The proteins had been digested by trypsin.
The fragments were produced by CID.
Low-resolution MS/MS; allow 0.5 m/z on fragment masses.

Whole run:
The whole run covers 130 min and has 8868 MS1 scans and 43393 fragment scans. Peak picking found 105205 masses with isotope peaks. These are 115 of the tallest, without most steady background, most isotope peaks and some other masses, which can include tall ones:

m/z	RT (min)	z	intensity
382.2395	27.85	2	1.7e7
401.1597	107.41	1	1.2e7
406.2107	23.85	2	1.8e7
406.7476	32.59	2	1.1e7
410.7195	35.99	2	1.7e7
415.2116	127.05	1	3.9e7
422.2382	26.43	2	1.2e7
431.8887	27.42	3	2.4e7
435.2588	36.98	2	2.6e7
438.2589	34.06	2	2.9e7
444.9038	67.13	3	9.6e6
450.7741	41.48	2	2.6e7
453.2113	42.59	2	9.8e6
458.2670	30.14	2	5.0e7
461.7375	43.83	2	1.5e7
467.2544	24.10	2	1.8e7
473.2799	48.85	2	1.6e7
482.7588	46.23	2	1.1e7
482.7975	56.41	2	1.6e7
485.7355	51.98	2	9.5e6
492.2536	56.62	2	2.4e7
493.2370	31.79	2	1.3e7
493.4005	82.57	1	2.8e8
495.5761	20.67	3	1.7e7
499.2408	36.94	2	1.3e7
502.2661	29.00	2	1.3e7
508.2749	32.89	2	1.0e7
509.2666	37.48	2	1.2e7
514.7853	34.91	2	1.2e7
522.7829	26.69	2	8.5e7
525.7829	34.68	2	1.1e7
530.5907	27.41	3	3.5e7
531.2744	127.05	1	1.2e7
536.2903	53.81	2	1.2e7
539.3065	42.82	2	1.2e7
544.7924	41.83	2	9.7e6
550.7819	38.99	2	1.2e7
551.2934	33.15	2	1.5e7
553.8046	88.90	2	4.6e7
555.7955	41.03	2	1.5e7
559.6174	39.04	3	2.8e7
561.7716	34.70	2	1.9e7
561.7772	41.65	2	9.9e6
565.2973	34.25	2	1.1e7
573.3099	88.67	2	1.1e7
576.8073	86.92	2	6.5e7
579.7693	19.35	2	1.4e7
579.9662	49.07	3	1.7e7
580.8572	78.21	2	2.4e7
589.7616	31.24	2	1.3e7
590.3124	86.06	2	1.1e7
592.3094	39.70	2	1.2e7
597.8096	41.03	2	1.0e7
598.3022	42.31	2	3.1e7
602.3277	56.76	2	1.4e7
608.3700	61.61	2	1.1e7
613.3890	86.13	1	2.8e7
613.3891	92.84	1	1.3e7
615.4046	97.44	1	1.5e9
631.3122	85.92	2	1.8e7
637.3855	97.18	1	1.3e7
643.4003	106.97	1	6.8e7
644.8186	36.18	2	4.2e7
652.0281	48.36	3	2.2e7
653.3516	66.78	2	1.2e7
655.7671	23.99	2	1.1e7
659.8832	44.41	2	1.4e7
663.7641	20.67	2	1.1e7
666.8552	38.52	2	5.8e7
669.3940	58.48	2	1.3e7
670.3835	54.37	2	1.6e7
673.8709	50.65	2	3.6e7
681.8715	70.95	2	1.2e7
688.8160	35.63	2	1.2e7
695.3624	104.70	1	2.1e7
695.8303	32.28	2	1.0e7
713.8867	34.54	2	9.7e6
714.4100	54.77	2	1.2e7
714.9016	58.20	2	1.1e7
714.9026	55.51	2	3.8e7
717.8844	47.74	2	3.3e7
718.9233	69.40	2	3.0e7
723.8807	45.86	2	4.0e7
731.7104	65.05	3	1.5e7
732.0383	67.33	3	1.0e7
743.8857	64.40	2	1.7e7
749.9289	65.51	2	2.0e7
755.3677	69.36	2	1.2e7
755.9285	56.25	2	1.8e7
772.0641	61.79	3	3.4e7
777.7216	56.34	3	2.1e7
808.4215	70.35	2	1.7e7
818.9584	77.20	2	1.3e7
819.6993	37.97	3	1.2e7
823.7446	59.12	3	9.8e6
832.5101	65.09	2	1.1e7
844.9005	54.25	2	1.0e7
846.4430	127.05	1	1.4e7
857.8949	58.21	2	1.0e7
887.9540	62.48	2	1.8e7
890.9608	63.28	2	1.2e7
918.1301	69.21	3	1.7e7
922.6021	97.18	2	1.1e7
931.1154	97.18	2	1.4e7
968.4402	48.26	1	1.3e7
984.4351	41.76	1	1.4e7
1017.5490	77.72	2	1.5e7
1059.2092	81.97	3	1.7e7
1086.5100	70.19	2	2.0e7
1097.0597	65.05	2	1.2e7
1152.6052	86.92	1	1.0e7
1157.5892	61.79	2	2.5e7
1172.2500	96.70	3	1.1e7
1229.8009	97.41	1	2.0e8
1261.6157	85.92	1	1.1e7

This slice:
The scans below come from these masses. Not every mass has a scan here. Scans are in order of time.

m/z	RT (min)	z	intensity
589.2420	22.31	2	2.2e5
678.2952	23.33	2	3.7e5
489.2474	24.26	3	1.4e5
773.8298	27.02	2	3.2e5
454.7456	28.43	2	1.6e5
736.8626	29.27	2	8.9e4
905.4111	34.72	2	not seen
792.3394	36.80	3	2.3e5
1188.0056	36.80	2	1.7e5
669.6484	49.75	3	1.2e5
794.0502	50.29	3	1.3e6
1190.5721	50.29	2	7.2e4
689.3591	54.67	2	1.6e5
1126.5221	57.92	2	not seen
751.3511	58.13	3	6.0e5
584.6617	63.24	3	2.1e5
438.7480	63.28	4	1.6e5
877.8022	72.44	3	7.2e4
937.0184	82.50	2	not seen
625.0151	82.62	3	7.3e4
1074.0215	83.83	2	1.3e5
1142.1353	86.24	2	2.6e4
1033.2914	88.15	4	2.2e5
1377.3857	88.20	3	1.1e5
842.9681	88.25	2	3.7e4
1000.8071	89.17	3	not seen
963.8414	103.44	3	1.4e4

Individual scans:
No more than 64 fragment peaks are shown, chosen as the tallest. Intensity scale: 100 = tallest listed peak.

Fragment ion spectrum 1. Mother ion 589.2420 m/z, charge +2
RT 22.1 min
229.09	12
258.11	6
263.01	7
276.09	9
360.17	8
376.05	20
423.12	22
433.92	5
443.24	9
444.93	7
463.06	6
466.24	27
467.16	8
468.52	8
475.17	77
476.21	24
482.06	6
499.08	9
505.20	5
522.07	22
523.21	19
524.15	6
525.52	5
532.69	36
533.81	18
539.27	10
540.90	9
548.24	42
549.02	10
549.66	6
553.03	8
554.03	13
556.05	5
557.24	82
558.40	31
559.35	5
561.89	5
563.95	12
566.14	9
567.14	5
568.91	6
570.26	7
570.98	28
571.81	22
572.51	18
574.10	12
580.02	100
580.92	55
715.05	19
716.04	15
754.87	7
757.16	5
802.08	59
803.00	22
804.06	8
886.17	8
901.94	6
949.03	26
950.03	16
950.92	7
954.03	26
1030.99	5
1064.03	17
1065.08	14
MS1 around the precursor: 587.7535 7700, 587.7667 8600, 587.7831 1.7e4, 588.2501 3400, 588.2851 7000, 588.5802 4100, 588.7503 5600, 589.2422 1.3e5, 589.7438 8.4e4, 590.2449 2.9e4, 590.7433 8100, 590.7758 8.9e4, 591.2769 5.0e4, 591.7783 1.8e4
Possible sequences:
1. IDM[+15.9949]SEYM[+15.9949]EK (prob. 85%)
Labelled peaks: 276.09 -> y2 | 423.12 -> y3 | 715.05 -> y5 | 802.08 -> y6 | 949.03 -> y7 | 475.17 -> y7++ | 1064.03 -> y8 | 532.69 -> y8++ | 229.09 -> b2 | 376.05 -> b3 | 463.06 -> b4 | 901.94 -> b7 | 1030.99 -> b8 | 568.91 -> y4-NH3 | 444.93 -> b4-H2O | 574.10 -> b5-H2O | 580.02 -> p-H2O++ | 803.00 -> y6 isotope | 950.03 -> y7 isotope | 1065.08 -> y8 isotope

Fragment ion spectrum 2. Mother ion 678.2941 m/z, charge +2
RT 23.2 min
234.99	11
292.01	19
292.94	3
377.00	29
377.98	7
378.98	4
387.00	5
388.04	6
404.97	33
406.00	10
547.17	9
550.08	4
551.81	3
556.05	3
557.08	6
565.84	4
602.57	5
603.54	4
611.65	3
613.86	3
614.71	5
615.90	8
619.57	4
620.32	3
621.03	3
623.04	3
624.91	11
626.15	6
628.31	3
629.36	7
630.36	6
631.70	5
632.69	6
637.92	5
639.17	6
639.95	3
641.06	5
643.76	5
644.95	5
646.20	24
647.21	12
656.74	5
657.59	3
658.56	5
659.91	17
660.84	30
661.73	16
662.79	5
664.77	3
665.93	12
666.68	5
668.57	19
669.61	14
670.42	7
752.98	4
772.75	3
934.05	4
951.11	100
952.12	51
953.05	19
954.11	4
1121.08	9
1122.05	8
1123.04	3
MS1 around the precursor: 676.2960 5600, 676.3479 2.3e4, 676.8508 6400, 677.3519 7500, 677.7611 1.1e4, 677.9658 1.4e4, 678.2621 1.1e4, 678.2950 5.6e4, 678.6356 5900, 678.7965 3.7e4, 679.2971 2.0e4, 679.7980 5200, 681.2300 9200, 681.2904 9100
Possible sequences: unidentified

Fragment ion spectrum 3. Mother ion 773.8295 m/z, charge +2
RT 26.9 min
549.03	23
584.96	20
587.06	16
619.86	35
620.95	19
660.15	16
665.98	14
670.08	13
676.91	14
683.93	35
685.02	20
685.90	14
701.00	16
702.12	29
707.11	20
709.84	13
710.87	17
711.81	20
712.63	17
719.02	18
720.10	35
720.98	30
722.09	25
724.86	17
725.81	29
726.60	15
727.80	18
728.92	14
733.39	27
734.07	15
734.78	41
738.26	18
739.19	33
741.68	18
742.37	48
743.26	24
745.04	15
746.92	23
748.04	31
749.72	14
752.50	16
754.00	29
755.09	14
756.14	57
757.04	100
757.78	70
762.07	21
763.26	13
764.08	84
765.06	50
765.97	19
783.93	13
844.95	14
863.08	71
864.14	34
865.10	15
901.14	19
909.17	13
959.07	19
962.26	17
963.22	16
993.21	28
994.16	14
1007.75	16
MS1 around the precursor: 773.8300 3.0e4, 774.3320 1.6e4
Possible sequences:
1. GM[+15.9949]GC[+57.0215]YVVGSAGSEEK (prob. 99%)
Labelled peaks: 549.03 -> y5 | 619.86 -> y6 | 707.11 -> y7 | 764.08 -> y8 | 863.08 -> y9 | 962.26 -> y10 | 584.96 -> b5 | 683.93 -> b6 | 665.98 -> b6-H2O | 909.17 -> b9-H2O | 620.95 -> y6 isotope | 685.02 -> b6 isotope | 864.14 -> y9 isotope

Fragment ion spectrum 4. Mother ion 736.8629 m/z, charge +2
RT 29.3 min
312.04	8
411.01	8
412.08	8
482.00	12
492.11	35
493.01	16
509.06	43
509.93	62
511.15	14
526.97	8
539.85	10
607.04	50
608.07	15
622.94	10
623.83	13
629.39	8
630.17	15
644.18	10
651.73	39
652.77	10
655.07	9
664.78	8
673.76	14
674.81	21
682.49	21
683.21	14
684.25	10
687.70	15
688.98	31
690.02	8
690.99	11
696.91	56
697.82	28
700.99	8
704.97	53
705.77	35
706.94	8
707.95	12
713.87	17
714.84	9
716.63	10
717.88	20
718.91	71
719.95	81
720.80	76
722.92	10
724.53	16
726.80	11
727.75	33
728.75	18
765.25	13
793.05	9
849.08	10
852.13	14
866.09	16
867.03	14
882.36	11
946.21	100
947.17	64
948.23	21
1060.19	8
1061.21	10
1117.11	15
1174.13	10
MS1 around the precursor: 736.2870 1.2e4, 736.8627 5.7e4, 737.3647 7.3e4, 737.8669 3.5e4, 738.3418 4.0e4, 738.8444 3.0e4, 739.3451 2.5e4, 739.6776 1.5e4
Possible sequences:
1. GLGAGGNPEIGM[+15.9949]NAAK (prob. 99%)
Labelled peaks: 607.04 -> y6 | 719.95 -> y7 | 849.08 -> y8 | 946.21 -> y9 | 1060.19 -> y10 | 651.73 -> y14++ | 526.97 -> b7 | 866.09 -> b10 | 509.06 -> b7-H2O | 509.93 -> b7-NH3 | 727.75 -> p-H2O++ | 608.07 -> y6 isotope | 947.17 -> y9 isotope

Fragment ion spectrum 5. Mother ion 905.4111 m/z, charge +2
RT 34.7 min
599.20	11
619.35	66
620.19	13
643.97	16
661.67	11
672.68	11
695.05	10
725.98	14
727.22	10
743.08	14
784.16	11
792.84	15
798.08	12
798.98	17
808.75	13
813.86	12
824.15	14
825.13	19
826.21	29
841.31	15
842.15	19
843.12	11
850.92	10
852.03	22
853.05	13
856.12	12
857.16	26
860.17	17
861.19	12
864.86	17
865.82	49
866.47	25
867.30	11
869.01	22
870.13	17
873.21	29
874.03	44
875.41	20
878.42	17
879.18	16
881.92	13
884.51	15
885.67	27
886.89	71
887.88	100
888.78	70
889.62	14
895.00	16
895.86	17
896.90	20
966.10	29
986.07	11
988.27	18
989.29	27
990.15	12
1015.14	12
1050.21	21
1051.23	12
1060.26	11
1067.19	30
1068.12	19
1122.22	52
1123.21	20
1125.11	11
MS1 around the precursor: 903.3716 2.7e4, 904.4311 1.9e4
Possible sequences:
1. VENDADVTAAEQAGYEK (prob. 90%)
Labelled peaks: none

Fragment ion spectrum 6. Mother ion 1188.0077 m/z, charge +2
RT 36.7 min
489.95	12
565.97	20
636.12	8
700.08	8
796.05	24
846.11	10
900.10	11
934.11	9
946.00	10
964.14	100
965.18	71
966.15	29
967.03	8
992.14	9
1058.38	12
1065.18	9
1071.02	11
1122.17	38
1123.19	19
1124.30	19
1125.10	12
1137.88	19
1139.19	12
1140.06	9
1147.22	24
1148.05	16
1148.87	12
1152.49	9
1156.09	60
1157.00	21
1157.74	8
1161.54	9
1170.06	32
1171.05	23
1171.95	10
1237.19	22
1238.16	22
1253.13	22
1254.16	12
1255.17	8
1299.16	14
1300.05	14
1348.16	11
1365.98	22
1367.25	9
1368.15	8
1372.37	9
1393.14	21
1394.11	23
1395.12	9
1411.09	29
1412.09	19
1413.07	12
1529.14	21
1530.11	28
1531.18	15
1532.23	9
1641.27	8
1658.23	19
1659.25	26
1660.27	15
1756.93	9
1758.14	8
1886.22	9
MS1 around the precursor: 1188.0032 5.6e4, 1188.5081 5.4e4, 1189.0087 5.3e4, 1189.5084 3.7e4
Possible sequences:
1. M[+15.9949]LNDGAVEYEDGTPATESQM[+15.9949]GK (prob. 99%)
Labelled peaks: 565.97 -> y5 | 796.05 -> y7 | 964.14 -> y9 | 1065.18 -> y10 | 1122.17 -> y11 | 1237.19 -> y12 | 489.95 -> b4 | 846.11 -> b8 | 1253.13 -> b11 | 1641.27 -> y15-NH3 | 700.08 -> b7-NH3 | 992.14 -> b9-NH3 | 965.18 -> y9 isotope | 1123.19 -> y11 isotope | 1238.16 -> y12 isotope | 1254.16 -> b11 isotope

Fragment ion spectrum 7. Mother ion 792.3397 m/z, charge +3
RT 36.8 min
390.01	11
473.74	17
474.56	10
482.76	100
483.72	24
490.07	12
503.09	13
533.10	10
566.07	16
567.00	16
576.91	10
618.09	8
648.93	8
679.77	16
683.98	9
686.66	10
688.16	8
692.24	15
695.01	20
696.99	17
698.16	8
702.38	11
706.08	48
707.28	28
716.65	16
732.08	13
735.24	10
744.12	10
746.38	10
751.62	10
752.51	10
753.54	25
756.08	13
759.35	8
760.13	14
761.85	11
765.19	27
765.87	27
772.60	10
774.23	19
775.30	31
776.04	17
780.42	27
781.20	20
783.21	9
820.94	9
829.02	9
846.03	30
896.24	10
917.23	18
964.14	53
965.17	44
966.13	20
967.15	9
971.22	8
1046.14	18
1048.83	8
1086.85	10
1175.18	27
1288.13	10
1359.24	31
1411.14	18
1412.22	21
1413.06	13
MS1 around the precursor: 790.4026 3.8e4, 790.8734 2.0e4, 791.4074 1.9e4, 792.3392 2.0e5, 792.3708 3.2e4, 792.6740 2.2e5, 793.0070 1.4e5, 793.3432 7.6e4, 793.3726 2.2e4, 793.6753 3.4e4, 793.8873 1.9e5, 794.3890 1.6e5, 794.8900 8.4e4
Same neutral mass as scan 6, at another charge and at about the same time. The peaks in common include that scan's b4, b8, y5 and y9.
Possible sequences:
1. M[+15.9949]LNDGAVEYEDGTPATESQM[+15.9949]GK (prob. 90%)
Labelled peaks: 566.07 -> y5 | 695.01 -> y6 | 964.14 -> y9 | 482.76 -> y9++ | 533.10 -> y10++ | 683.98 -> y13++ | 765.19 -> y14++ | 490.07 -> b4 | 618.09 -> b6 | 846.03 -> b8 | 1411.14 -> b13 | 706.08 -> b13++ | 1048.83 -> y20-H2O++ | 896.24 -> b17-H2O++

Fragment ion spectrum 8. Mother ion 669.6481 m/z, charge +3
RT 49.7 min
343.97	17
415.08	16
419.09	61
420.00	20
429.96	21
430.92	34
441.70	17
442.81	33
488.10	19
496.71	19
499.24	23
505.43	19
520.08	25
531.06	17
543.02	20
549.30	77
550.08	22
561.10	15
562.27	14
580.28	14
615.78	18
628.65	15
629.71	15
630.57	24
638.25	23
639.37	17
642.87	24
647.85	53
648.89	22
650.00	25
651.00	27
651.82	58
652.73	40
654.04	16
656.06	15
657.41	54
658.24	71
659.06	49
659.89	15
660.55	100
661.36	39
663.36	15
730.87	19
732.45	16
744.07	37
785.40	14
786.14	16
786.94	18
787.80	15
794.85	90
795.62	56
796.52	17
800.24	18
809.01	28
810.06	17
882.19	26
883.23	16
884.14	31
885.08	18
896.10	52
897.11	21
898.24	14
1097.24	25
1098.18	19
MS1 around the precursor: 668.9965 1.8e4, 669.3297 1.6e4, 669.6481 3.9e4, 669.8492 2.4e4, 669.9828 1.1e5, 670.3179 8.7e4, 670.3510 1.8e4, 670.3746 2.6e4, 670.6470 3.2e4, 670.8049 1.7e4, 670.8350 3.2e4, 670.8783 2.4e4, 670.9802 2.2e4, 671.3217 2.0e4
Possible sequences:
1. HEYLPEDLQSM[+15.9949]QTPFR (prob. 99%)
Labelled peaks: 419.09 -> y3 | 520.08 -> y4 | 882.19 -> y7 | 441.70 -> y7++ | 429.96 -> b3 | 543.02 -> b4 | 884.14 -> b7 | 442.81 -> b7++ | 499.24 -> b8++ | 744.07 -> b12++ | 794.85 -> b13++ | 420.00 -> y3 isotope | 883.23 -> y7 isotope | 885.08 -> b7 isotope

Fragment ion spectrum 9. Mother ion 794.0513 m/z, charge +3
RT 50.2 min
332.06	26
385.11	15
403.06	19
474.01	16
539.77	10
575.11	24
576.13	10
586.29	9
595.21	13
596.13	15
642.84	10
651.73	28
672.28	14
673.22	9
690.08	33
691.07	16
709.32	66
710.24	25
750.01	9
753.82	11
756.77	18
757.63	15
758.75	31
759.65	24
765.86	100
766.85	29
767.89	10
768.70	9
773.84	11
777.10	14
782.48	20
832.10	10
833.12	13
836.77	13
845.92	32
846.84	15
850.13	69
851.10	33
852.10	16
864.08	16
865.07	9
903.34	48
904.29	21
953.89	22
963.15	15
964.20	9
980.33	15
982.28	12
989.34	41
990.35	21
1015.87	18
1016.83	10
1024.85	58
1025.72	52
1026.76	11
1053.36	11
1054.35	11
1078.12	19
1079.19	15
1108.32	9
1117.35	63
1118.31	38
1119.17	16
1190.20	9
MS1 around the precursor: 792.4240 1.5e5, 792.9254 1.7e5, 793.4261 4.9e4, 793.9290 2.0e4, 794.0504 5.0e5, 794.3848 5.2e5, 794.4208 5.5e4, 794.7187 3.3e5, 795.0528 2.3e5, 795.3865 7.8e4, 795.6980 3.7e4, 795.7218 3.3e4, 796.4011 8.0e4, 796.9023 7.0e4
Possible sequences:
1. KYEVQTDPEVLDLC[+57.0215]DTAAGQK (prob. 99%)
Labelled peaks: 332.06 -> y3 | 403.06 -> y4 | 474.01 -> y5 | 575.11 -> y6 | 690.08 -> y7 | 850.13 -> y8 | 963.15 -> y9 | 1078.12 -> y10 | 539.77 -> y10++ | 596.13 -> y11++ | 758.75 -> y14++ | 864.08 -> b7 | 595.21 -> b10++ | 651.73 -> b11++ | 709.32 -> b12++ | 765.86 -> b13++ | 845.92 -> b14++ | 903.34 -> b15++ | 953.89 -> b16++ | 989.34 -> b17++ | 1024.85 -> b18++ | 1053.36 -> b19++ | 1117.35 -> b20++ | 385.11 -> y4-H2O | 833.12 -> y8-NH3 | 586.29 -> b10-H2O++ | 980.33 -> y18++ or b17-H2O++ | 576.13 -> y6 isotope | 691.07 -> y7 isotope | 851.10 -> y8 isotope | 865.07 -> b7 isotope | 964.20 -> y9 isotope | 1079.19 -> y10 isotope

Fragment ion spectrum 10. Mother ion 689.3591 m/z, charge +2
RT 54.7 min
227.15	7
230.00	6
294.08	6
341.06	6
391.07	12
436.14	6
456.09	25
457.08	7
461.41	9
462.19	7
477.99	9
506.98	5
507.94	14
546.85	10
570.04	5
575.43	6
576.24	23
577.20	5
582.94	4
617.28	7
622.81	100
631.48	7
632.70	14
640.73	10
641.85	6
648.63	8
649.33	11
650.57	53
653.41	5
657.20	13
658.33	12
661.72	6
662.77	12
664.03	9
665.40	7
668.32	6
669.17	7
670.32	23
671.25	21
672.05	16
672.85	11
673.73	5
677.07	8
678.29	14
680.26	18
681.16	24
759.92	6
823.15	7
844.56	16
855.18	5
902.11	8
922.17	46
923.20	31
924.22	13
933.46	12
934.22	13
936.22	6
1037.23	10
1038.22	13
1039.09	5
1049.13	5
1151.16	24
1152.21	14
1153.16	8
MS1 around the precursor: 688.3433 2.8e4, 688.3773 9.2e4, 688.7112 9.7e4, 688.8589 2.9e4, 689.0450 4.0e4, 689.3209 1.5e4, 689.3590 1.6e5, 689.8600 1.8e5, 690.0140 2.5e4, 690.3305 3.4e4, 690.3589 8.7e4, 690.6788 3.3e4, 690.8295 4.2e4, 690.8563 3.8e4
Possible sequences:
1. ILNDPELM[+15.9949]AAFK (prob. 99%)
Labelled peaks: 294.08 -> y2 | 436.14 -> y4 | 582.94 -> y5 | 922.17 -> y8 | 1037.23 -> y9 | 1151.16 -> y10 | 576.24 -> y10++ | 632.70 -> y11++ | 227.15 -> b2 | 341.06 -> b3 | 456.09 -> b4 | 664.03 -> b6-H2O | 680.26 -> p-H2O++ | 457.08 -> b4 isotope | 923.20 -> y8 isotope | 1152.21 -> y10 isotope

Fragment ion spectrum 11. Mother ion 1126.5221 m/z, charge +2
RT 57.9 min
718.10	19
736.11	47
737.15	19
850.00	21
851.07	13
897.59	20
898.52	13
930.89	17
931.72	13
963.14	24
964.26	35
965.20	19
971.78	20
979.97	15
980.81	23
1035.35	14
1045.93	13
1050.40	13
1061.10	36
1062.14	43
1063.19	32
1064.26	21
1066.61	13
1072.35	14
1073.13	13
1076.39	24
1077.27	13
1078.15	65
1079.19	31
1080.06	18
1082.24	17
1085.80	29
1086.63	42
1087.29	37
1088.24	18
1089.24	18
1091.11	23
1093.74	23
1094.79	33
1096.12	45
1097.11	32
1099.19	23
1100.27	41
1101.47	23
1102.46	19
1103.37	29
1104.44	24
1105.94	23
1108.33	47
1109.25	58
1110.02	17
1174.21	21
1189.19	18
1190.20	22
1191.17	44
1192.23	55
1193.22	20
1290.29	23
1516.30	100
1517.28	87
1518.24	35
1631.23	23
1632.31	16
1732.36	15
Against scan 9, the neutral mass is about 128.10 Da lighter. The peaks in common include scan 9's y8, y9 and y10. Moved by the same mass: that scan's b7 to 736.11 (b6 here).
Possible sequences:
1. YEVQTDPEVLDLC[+57.0215]DTAAGQK (prob. 90%)
Labelled peaks: 850.00 -> y8 | 963.14 -> y9 | 1078.15 -> y10 | 1191.17 -> y11 | 1290.29 -> y12 | 1516.30 -> y14 | 1732.36 -> y16 | 930.89 -> y17++ | 736.11 -> b6 | 1061.10 -> b9 | 1174.21 -> b10 | 718.10 -> b6-H2O | 737.15 -> b6 isotope | 851.07 -> y8 isotope | 1079.19 -> y10 isotope | 1517.28 -> y14 isotope

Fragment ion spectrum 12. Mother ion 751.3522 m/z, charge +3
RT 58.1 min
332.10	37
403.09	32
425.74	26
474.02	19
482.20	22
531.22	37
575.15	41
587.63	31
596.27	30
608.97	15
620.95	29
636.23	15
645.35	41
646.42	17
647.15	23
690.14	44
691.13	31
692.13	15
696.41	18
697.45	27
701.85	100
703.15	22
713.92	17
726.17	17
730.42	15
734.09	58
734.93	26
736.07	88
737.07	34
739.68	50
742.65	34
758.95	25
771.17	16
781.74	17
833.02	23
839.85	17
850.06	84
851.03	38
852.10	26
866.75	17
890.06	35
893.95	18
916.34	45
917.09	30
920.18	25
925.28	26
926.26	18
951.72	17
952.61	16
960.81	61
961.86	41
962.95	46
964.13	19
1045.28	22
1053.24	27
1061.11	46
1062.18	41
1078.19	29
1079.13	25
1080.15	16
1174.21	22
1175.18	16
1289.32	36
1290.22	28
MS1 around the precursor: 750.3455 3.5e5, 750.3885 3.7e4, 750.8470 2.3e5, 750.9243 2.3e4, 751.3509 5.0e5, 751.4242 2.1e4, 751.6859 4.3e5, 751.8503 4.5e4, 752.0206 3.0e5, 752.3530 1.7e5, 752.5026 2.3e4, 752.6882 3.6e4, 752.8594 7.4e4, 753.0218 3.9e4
Same neutral mass as scan 11, at another charge and at about the same time. Shared peaks include scan 11's b6, b9, y8 and y10.
Possible sequences:
1. YEVQTDPEVLDLC[+57.0215]DTAAGQK (prob. 99%)
Labelled peaks: 332.10 -> y3 | 403.09 -> y4 | 474.02 -> y5 | 575.15 -> y6 | 690.14 -> y7 | 850.06 -> y8 | 425.74 -> y8++ | 482.20 -> y9++ | 1078.19 -> y10 | 596.27 -> y11++ | 758.95 -> y14++ | 866.75 -> y16++ | 1045.28 -> y19++ | 620.95 -> b5 | 736.07 -> b6 | 833.02 -> b7 | 1061.11 -> b9 | 587.63 -> b10++ | 1289.32 -> b11 | 645.35 -> b11++ | 701.85 -> b12++ | 781.74 -> b13++ | 890.06 -> b15++ | 925.28 -> b16++ | 960.81 -> b17++ | 1053.24 -> b19++ | 636.23 -> b11-H2O++ | 916.34 -> b16-H2O++ | 951.72 -> b17-H2O++ | 1174.21 -> b10 or y11-NH3 | 737.07 -> b6 isotope | 851.03 -> y8 isotope | 1079.13 -> y10 isotope | 1290.22 -> b11 isotope

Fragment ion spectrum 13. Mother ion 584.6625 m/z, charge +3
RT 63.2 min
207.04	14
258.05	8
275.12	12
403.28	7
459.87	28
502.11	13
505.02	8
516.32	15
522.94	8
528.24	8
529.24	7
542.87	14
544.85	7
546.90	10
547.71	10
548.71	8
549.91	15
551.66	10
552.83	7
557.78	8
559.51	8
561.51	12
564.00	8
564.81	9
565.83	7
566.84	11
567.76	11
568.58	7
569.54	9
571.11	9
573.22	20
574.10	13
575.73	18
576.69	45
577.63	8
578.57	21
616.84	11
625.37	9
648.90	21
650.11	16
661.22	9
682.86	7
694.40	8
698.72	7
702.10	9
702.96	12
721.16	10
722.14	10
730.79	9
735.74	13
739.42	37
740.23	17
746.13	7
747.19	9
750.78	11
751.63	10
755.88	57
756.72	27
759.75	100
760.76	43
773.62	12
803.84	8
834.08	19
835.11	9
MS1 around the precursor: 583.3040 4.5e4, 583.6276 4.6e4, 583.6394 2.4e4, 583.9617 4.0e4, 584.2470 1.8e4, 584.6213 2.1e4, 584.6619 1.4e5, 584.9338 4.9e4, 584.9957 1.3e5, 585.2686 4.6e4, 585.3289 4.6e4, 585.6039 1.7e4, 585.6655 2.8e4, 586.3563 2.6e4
Possible sequences:
1. LKDVPDHLLAFLDQK (prob. 99%)
Labelled peaks: 275.12 -> y2 | 721.16 -> y6 | 648.90 -> y11++ | 698.72 -> y12++ | 755.88 -> y13++ | 403.28 -> b7++ | 516.32 -> b9++ | 551.66 -> b10++ | 625.37 -> b11++ | 739.42 -> b13++ | 258.05 -> y2-NH3 | 542.87 -> y9++ or b10-H2O++

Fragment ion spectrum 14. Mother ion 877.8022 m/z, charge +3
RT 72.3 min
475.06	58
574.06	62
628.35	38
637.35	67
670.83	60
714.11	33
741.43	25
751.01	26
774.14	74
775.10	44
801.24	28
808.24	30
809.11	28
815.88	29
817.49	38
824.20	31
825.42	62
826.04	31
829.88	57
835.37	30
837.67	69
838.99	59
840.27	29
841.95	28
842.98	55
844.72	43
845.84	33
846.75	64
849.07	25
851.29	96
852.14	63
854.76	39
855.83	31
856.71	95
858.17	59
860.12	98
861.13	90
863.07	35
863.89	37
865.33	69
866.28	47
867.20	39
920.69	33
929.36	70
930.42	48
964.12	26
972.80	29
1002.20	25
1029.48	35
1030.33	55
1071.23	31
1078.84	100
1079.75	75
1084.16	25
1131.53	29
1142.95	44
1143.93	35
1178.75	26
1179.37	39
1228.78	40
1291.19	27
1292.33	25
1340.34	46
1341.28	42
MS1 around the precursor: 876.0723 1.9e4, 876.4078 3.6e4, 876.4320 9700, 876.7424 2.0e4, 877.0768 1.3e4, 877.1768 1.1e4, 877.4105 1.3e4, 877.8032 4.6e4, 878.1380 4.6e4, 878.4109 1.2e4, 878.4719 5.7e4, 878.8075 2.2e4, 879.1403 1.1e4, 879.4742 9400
Possible sequences:
1. RYNSPVWISTSPIQDISLVQATR (prob. 99%)
Labelled peaks: 475.06 -> y4 | 574.06 -> y5 | 774.14 -> y7 | 1002.20 -> y9 | 1340.34 -> y12 | 670.83 -> y12++ | 714.11 -> y13++ | 808.24 -> y15++ | 865.33 -> y16++ | 1291.19 -> b11 | 751.01 -> b13++ | 815.88 -> b14++ | 929.36 -> b16++ | 972.80 -> b17++ | 1029.48 -> b18++ | 1078.84 -> b19++ | 1142.95 -> b20++ | 1178.75 -> b21++ | 964.12 -> b17-H2O++ or b17-NH3++ | 775.10 -> y7 isotope | 1292.33 -> b11 isotope | 1341.28 -> y12 isotope

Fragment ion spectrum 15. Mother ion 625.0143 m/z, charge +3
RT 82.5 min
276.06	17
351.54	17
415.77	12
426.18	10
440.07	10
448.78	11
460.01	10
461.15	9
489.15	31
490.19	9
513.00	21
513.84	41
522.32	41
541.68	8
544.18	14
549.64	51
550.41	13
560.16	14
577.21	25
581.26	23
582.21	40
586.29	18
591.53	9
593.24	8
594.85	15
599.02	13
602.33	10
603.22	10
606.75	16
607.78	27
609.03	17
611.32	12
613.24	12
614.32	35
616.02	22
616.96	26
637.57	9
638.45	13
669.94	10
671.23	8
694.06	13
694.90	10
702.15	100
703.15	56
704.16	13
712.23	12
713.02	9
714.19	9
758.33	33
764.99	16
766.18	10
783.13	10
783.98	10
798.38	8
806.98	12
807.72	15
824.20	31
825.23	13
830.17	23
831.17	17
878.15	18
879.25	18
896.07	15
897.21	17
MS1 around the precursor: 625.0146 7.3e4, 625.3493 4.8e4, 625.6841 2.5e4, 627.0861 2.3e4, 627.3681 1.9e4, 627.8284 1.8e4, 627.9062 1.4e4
Possible sequences:
1. EPPQFIALFQPM[+15.9949]VVLK (prob. 40%)
Labelled peaks: 702.15 -> y6 | 489.15 -> y8++ | 824.20 -> y14++ | 712.23 -> b6 | 448.78 -> b8++ | 522.32 -> b9++ | 586.29 -> b10++ | 758.33 -> b13++ | 807.72 -> b14++ | 582.21 -> b5-NH3 | 581.26 -> b5-H2O or y10++ | 703.15 -> y6 isotope

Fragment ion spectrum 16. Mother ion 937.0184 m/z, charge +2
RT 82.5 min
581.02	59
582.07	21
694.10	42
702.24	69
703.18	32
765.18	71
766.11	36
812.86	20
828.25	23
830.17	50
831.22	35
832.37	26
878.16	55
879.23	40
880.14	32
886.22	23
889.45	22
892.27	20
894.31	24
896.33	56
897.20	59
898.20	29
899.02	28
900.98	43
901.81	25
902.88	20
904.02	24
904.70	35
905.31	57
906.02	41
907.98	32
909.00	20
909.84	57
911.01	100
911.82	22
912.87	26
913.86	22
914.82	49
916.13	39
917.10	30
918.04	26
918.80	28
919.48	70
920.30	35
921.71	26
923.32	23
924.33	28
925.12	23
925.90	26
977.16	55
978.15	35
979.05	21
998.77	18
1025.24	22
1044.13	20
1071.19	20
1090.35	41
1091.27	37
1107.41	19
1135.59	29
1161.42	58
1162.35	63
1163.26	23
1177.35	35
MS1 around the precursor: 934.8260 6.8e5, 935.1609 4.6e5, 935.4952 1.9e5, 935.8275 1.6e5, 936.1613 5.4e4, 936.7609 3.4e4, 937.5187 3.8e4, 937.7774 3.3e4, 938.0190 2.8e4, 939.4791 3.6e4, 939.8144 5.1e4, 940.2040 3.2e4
Possible sequences:
1. EPPQFIALFQPM[+15.9949]VVLK (prob. 90%)
Labelled peaks: 702.24 -> y6 | 830.17 -> y7 | 977.16 -> y8 | 1090.35 -> y9 | 1161.42 -> y10 | 896.33 -> b8 | 694.10 -> b6-H2O | 765.18 -> b7-H2O | 1025.24 -> b9-H2O | 581.02 -> b5-H2O or y10++ | 703.18 -> y6 isotope | 766.11 -> b7-H2O isotope | 831.22 -> y7 isotope | 978.15 -> y8 isotope

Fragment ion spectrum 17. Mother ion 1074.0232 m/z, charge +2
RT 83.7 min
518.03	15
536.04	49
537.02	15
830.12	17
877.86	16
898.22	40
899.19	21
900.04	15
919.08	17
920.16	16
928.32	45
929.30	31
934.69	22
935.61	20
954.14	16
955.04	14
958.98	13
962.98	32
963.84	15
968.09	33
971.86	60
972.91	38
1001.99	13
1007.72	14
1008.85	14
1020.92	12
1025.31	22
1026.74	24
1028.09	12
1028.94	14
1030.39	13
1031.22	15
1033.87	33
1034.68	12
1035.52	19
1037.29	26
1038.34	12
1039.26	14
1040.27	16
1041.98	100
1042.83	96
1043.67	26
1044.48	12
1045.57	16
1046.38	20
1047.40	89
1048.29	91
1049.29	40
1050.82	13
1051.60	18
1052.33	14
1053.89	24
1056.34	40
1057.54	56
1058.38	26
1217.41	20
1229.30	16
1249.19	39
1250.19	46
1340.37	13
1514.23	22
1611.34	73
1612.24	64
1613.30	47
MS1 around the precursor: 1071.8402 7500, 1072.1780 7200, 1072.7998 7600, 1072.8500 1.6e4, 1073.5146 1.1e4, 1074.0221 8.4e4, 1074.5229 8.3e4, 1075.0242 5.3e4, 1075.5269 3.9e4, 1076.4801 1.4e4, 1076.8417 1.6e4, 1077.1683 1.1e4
Possible sequences:
1. DYKEPPPAPLFEAGELTSW (prob. 40%)
Labelled peaks: 1039.26 -> y9 | 1249.19 -> y11 | 1611.34 -> y15 | 536.04 -> b4 | 898.22 -> b8 | 877.86 -> b16++ | 928.32 -> b17++ | 971.86 -> b18++ | 518.03 -> b4-H2O | 537.02 -> b4 isotope | 899.19 -> b8 isotope | 1612.24 -> y15 isotope

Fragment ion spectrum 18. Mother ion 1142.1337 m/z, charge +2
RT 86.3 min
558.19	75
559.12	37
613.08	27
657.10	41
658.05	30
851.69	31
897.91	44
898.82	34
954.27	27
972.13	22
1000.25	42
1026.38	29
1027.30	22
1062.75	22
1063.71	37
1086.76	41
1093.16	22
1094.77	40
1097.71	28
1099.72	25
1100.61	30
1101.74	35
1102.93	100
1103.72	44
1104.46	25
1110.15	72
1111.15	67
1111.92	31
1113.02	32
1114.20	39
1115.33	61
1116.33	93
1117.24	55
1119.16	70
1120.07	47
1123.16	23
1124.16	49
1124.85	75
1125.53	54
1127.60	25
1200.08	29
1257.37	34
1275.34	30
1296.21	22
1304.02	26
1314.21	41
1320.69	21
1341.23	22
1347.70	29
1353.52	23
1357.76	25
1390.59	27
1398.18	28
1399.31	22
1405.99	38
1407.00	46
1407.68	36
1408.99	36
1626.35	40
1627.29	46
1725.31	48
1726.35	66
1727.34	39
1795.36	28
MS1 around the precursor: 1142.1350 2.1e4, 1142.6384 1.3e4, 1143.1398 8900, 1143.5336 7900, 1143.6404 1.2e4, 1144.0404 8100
Possible sequences:
1. DFILPSGSLLVDGGAAIVPNVTK (prob. 60%)
Labelled peaks: 558.19 -> y5 | 657.10 -> y6 | 1026.38 -> y11 | 897.91 -> y19++ | 1257.37 -> b12 | 1353.52 -> y14 or b14-H2O | 559.12 -> y5 isotope | 1027.30 -> y11 isotope

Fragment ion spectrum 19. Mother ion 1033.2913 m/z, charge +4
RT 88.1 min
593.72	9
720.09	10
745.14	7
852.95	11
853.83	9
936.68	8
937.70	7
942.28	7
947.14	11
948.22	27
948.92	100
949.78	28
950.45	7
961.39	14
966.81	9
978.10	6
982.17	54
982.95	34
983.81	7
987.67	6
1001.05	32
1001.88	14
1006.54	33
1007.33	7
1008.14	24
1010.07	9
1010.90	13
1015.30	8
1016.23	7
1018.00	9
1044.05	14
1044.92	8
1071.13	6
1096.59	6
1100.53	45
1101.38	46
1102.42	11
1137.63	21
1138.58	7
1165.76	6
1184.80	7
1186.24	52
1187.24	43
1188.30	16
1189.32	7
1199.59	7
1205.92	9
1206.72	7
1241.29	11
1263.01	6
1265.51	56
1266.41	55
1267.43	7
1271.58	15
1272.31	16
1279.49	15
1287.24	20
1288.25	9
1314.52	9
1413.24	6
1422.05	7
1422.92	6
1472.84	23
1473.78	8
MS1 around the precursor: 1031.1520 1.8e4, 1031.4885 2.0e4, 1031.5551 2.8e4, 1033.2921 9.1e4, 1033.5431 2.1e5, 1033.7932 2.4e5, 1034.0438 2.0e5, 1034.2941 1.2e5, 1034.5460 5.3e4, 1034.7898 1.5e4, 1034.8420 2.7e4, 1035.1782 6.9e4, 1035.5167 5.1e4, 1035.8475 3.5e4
Possible sequences:
1. M[+15.9949]GIPVEEVDVPVVGGHAGITILPLFSQATPAANLSEEDLK (prob. 90%)
Labelled peaks: 593.72 -> y11++ | 1186.24 -> y22++ | 987.67 -> b20++ | 1044.05 -> b21++ | 1100.53 -> b22++ | 1279.49 -> b25++ | 1472.84 -> b29++ | 1241.29 -> y24-H2O++ | 1413.24 -> b28-H2O++ | 1205.92 -> b24++ or y23-H2O++

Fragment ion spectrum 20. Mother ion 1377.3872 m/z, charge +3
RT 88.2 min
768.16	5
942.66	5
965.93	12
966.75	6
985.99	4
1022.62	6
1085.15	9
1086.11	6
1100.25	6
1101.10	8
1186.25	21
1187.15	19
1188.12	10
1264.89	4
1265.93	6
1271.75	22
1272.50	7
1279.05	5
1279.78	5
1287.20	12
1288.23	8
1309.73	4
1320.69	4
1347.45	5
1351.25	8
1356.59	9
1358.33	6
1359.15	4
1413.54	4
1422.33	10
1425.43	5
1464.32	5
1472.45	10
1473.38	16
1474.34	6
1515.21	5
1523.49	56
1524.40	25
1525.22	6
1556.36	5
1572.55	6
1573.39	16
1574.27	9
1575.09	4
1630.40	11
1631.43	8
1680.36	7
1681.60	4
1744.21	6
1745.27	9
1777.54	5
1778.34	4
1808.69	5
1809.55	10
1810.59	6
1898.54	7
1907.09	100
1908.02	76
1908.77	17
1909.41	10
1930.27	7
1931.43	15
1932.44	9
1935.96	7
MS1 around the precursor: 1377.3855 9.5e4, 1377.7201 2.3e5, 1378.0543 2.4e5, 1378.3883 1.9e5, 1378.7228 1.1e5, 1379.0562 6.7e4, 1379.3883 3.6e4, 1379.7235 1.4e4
Same neutral mass as scan 19, at another charge and at about the same time. Recurring here: scan 19's b22++, b25++ and b29++.
Possible sequences:
1. M[+15.9949]GIPVEEVDVPVVGGHAGITILPLFSQATPAANLSEEDLK (prob. 90%)
Labelled peaks: 1186.25 -> y11 | 1287.20 -> y12 | 1358.33 -> y13 | 1573.39 -> y15 | 965.93 -> y18++ | 1523.49 -> y30++ | 1572.55 -> y31++ | 1630.40 -> y32++ | 1744.21 -> y34++ | 1808.69 -> y35++ | 1907.09 -> y37++ | 1271.75 -> y37+++ | 985.99 -> b9 | 1085.15 -> b10 | 1100.25 -> b22++ | 1279.05 -> b25++ | 1422.33 -> b28++ | 1472.45 -> b29++ | 1935.96 -> b38++ | 1086.11 -> b10 isotope | 1187.15 -> y11 isotope | 1288.23 -> y12 isotope | 1359.15 -> y13 isotope | 1574.27 -> y15 isotope

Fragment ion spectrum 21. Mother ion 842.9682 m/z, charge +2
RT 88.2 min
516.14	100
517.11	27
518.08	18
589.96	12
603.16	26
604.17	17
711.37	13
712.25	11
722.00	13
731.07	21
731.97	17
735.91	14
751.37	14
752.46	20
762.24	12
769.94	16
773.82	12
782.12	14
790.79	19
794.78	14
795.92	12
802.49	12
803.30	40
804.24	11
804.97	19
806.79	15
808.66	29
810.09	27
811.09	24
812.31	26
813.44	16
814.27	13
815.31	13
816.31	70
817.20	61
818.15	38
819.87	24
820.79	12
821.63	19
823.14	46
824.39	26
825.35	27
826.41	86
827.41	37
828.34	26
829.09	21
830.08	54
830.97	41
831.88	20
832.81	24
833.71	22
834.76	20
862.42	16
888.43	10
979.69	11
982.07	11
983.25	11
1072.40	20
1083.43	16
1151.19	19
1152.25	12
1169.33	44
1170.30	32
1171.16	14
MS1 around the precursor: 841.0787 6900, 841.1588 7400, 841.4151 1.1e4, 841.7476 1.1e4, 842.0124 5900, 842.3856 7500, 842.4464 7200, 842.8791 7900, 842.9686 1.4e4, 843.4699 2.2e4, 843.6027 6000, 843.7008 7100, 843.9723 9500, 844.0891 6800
Possible sequences:
1. TLGDLIEVLQSPPFR (prob. 90%)
Labelled peaks: 516.14 -> y4 | 603.16 -> y5 | 731.07 -> y6 | 1072.40 -> y9 | 735.91 -> y13++ | 1169.33 -> b11 | 517.11 -> y4 isotope | 1170.30 -> b11 isotope

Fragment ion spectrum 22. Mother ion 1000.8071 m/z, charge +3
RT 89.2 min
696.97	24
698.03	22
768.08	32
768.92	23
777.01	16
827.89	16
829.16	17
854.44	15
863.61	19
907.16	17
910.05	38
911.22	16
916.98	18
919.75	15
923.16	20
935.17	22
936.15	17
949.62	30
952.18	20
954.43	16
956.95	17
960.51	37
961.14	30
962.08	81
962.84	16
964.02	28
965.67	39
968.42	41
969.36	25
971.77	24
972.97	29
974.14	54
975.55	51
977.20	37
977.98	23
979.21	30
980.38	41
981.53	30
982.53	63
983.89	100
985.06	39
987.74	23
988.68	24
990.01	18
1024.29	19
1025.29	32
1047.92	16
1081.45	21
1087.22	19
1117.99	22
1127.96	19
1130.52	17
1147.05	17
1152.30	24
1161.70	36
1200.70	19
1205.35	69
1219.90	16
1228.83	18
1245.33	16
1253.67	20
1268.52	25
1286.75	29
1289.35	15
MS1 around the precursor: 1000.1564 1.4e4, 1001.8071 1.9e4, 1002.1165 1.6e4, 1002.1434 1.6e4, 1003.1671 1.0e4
Possible sequences:
1. LSDNDPSVM[+15.9949]GAALC[+57.0215]PLYDLIAADANSYK (prob. 50%)
Labelled peaks: 949.62 -> y17++ | 1087.22 -> y20++ | 1228.83 -> y23++ | 975.55 -> b9 | 968.42 -> b18++ | 1025.29 -> b19++ | 1081.45 -> b20++

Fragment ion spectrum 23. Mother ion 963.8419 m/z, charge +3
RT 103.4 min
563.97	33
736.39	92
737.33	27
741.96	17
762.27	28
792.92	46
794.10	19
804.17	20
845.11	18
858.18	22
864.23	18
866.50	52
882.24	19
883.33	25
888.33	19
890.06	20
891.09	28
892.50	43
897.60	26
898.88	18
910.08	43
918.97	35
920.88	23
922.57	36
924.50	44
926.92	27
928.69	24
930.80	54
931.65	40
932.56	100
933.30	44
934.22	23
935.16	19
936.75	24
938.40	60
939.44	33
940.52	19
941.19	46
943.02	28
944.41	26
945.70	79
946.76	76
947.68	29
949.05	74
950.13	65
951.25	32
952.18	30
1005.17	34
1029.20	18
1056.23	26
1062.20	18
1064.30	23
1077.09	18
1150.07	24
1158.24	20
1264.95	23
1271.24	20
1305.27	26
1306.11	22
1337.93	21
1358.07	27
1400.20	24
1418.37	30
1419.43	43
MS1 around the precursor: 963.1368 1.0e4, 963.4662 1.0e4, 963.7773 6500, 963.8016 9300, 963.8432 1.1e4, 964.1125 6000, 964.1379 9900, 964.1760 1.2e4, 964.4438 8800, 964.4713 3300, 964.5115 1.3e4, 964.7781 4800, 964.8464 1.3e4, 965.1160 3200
Possible sequences:
1. LTPQSLELFEFLPQAIQEQLM[+15.9949]LER (prob. 90%)
Labelled peaks: 736.39 -> y12++ | 792.92 -> y13++ | 866.50 -> y14++ | 930.80 -> y15++ | 1358.07 -> b23++

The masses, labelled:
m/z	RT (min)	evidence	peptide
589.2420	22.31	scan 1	IDM[+15.9949]SEYM[+15.9949]EK
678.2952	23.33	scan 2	not assigned
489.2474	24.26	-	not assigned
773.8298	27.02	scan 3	GM[+15.9949]GC[+57.0215]YVVGSAGSEEK
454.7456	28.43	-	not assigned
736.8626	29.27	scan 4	GLGAGGNPEIGM[+15.9949]NAAK
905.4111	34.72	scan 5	VENDADVTAAEQAGYEK
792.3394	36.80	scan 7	M[+15.9949]LNDGAVEYEDGTPATESQM[+15.9949]GK
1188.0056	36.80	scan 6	M[+15.9949]LNDGAVEYEDGTPATESQM[+15.9949]GK
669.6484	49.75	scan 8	HEYLPEDLQSM[+15.9949]QTPFR
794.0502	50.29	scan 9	KYEVQTDPEVLDLC[+57.0215]DTAAGQK
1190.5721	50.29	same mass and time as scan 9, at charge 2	KYEVQTDPEVLDLC[+57.0215]DTAAGQK
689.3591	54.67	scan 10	ILNDPELM[+15.9949]AAFK
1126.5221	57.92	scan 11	YEVQTDPEVLDLC[+57.0215]DTAAGQK
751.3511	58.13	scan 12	YEVQTDPEVLDLC[+57.0215]DTAAGQK
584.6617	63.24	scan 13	LKDVPDHLLAFLDQK
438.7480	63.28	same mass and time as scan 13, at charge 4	LKDVPDHLLAFLDQK
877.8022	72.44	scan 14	RYNSPVWISTSPIQDISLVQATR
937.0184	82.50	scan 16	EPPQFIALFQPM[+15.9949]VVLK
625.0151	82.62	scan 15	EPPQFIALFQPM[+15.9949]VVLK (only a guess)
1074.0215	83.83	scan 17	DYKEPPPAPLFEAGELTSW (only a guess)
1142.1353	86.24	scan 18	DFILPSGSLLVDGGAAIVPNVTK (uncertain)
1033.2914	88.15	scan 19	M[+15.9949]GIPVEEVDVPVVGGHAGITILPLFSQATPAANLSEEDLK
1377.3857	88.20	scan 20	M[+15.9949]GIPVEEVDVPVVGGHAGITILPLFSQATPAANLSEEDLK
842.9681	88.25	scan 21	TLGDLIEVLQSPPFR
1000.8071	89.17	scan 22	LSDNDPSVM[+15.9949]GAALC[+57.0215]PLYDLIAADANSYK (uncertain)
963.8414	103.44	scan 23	LTPQSLELFEFLPQAIQEQLM[+15.9949]LER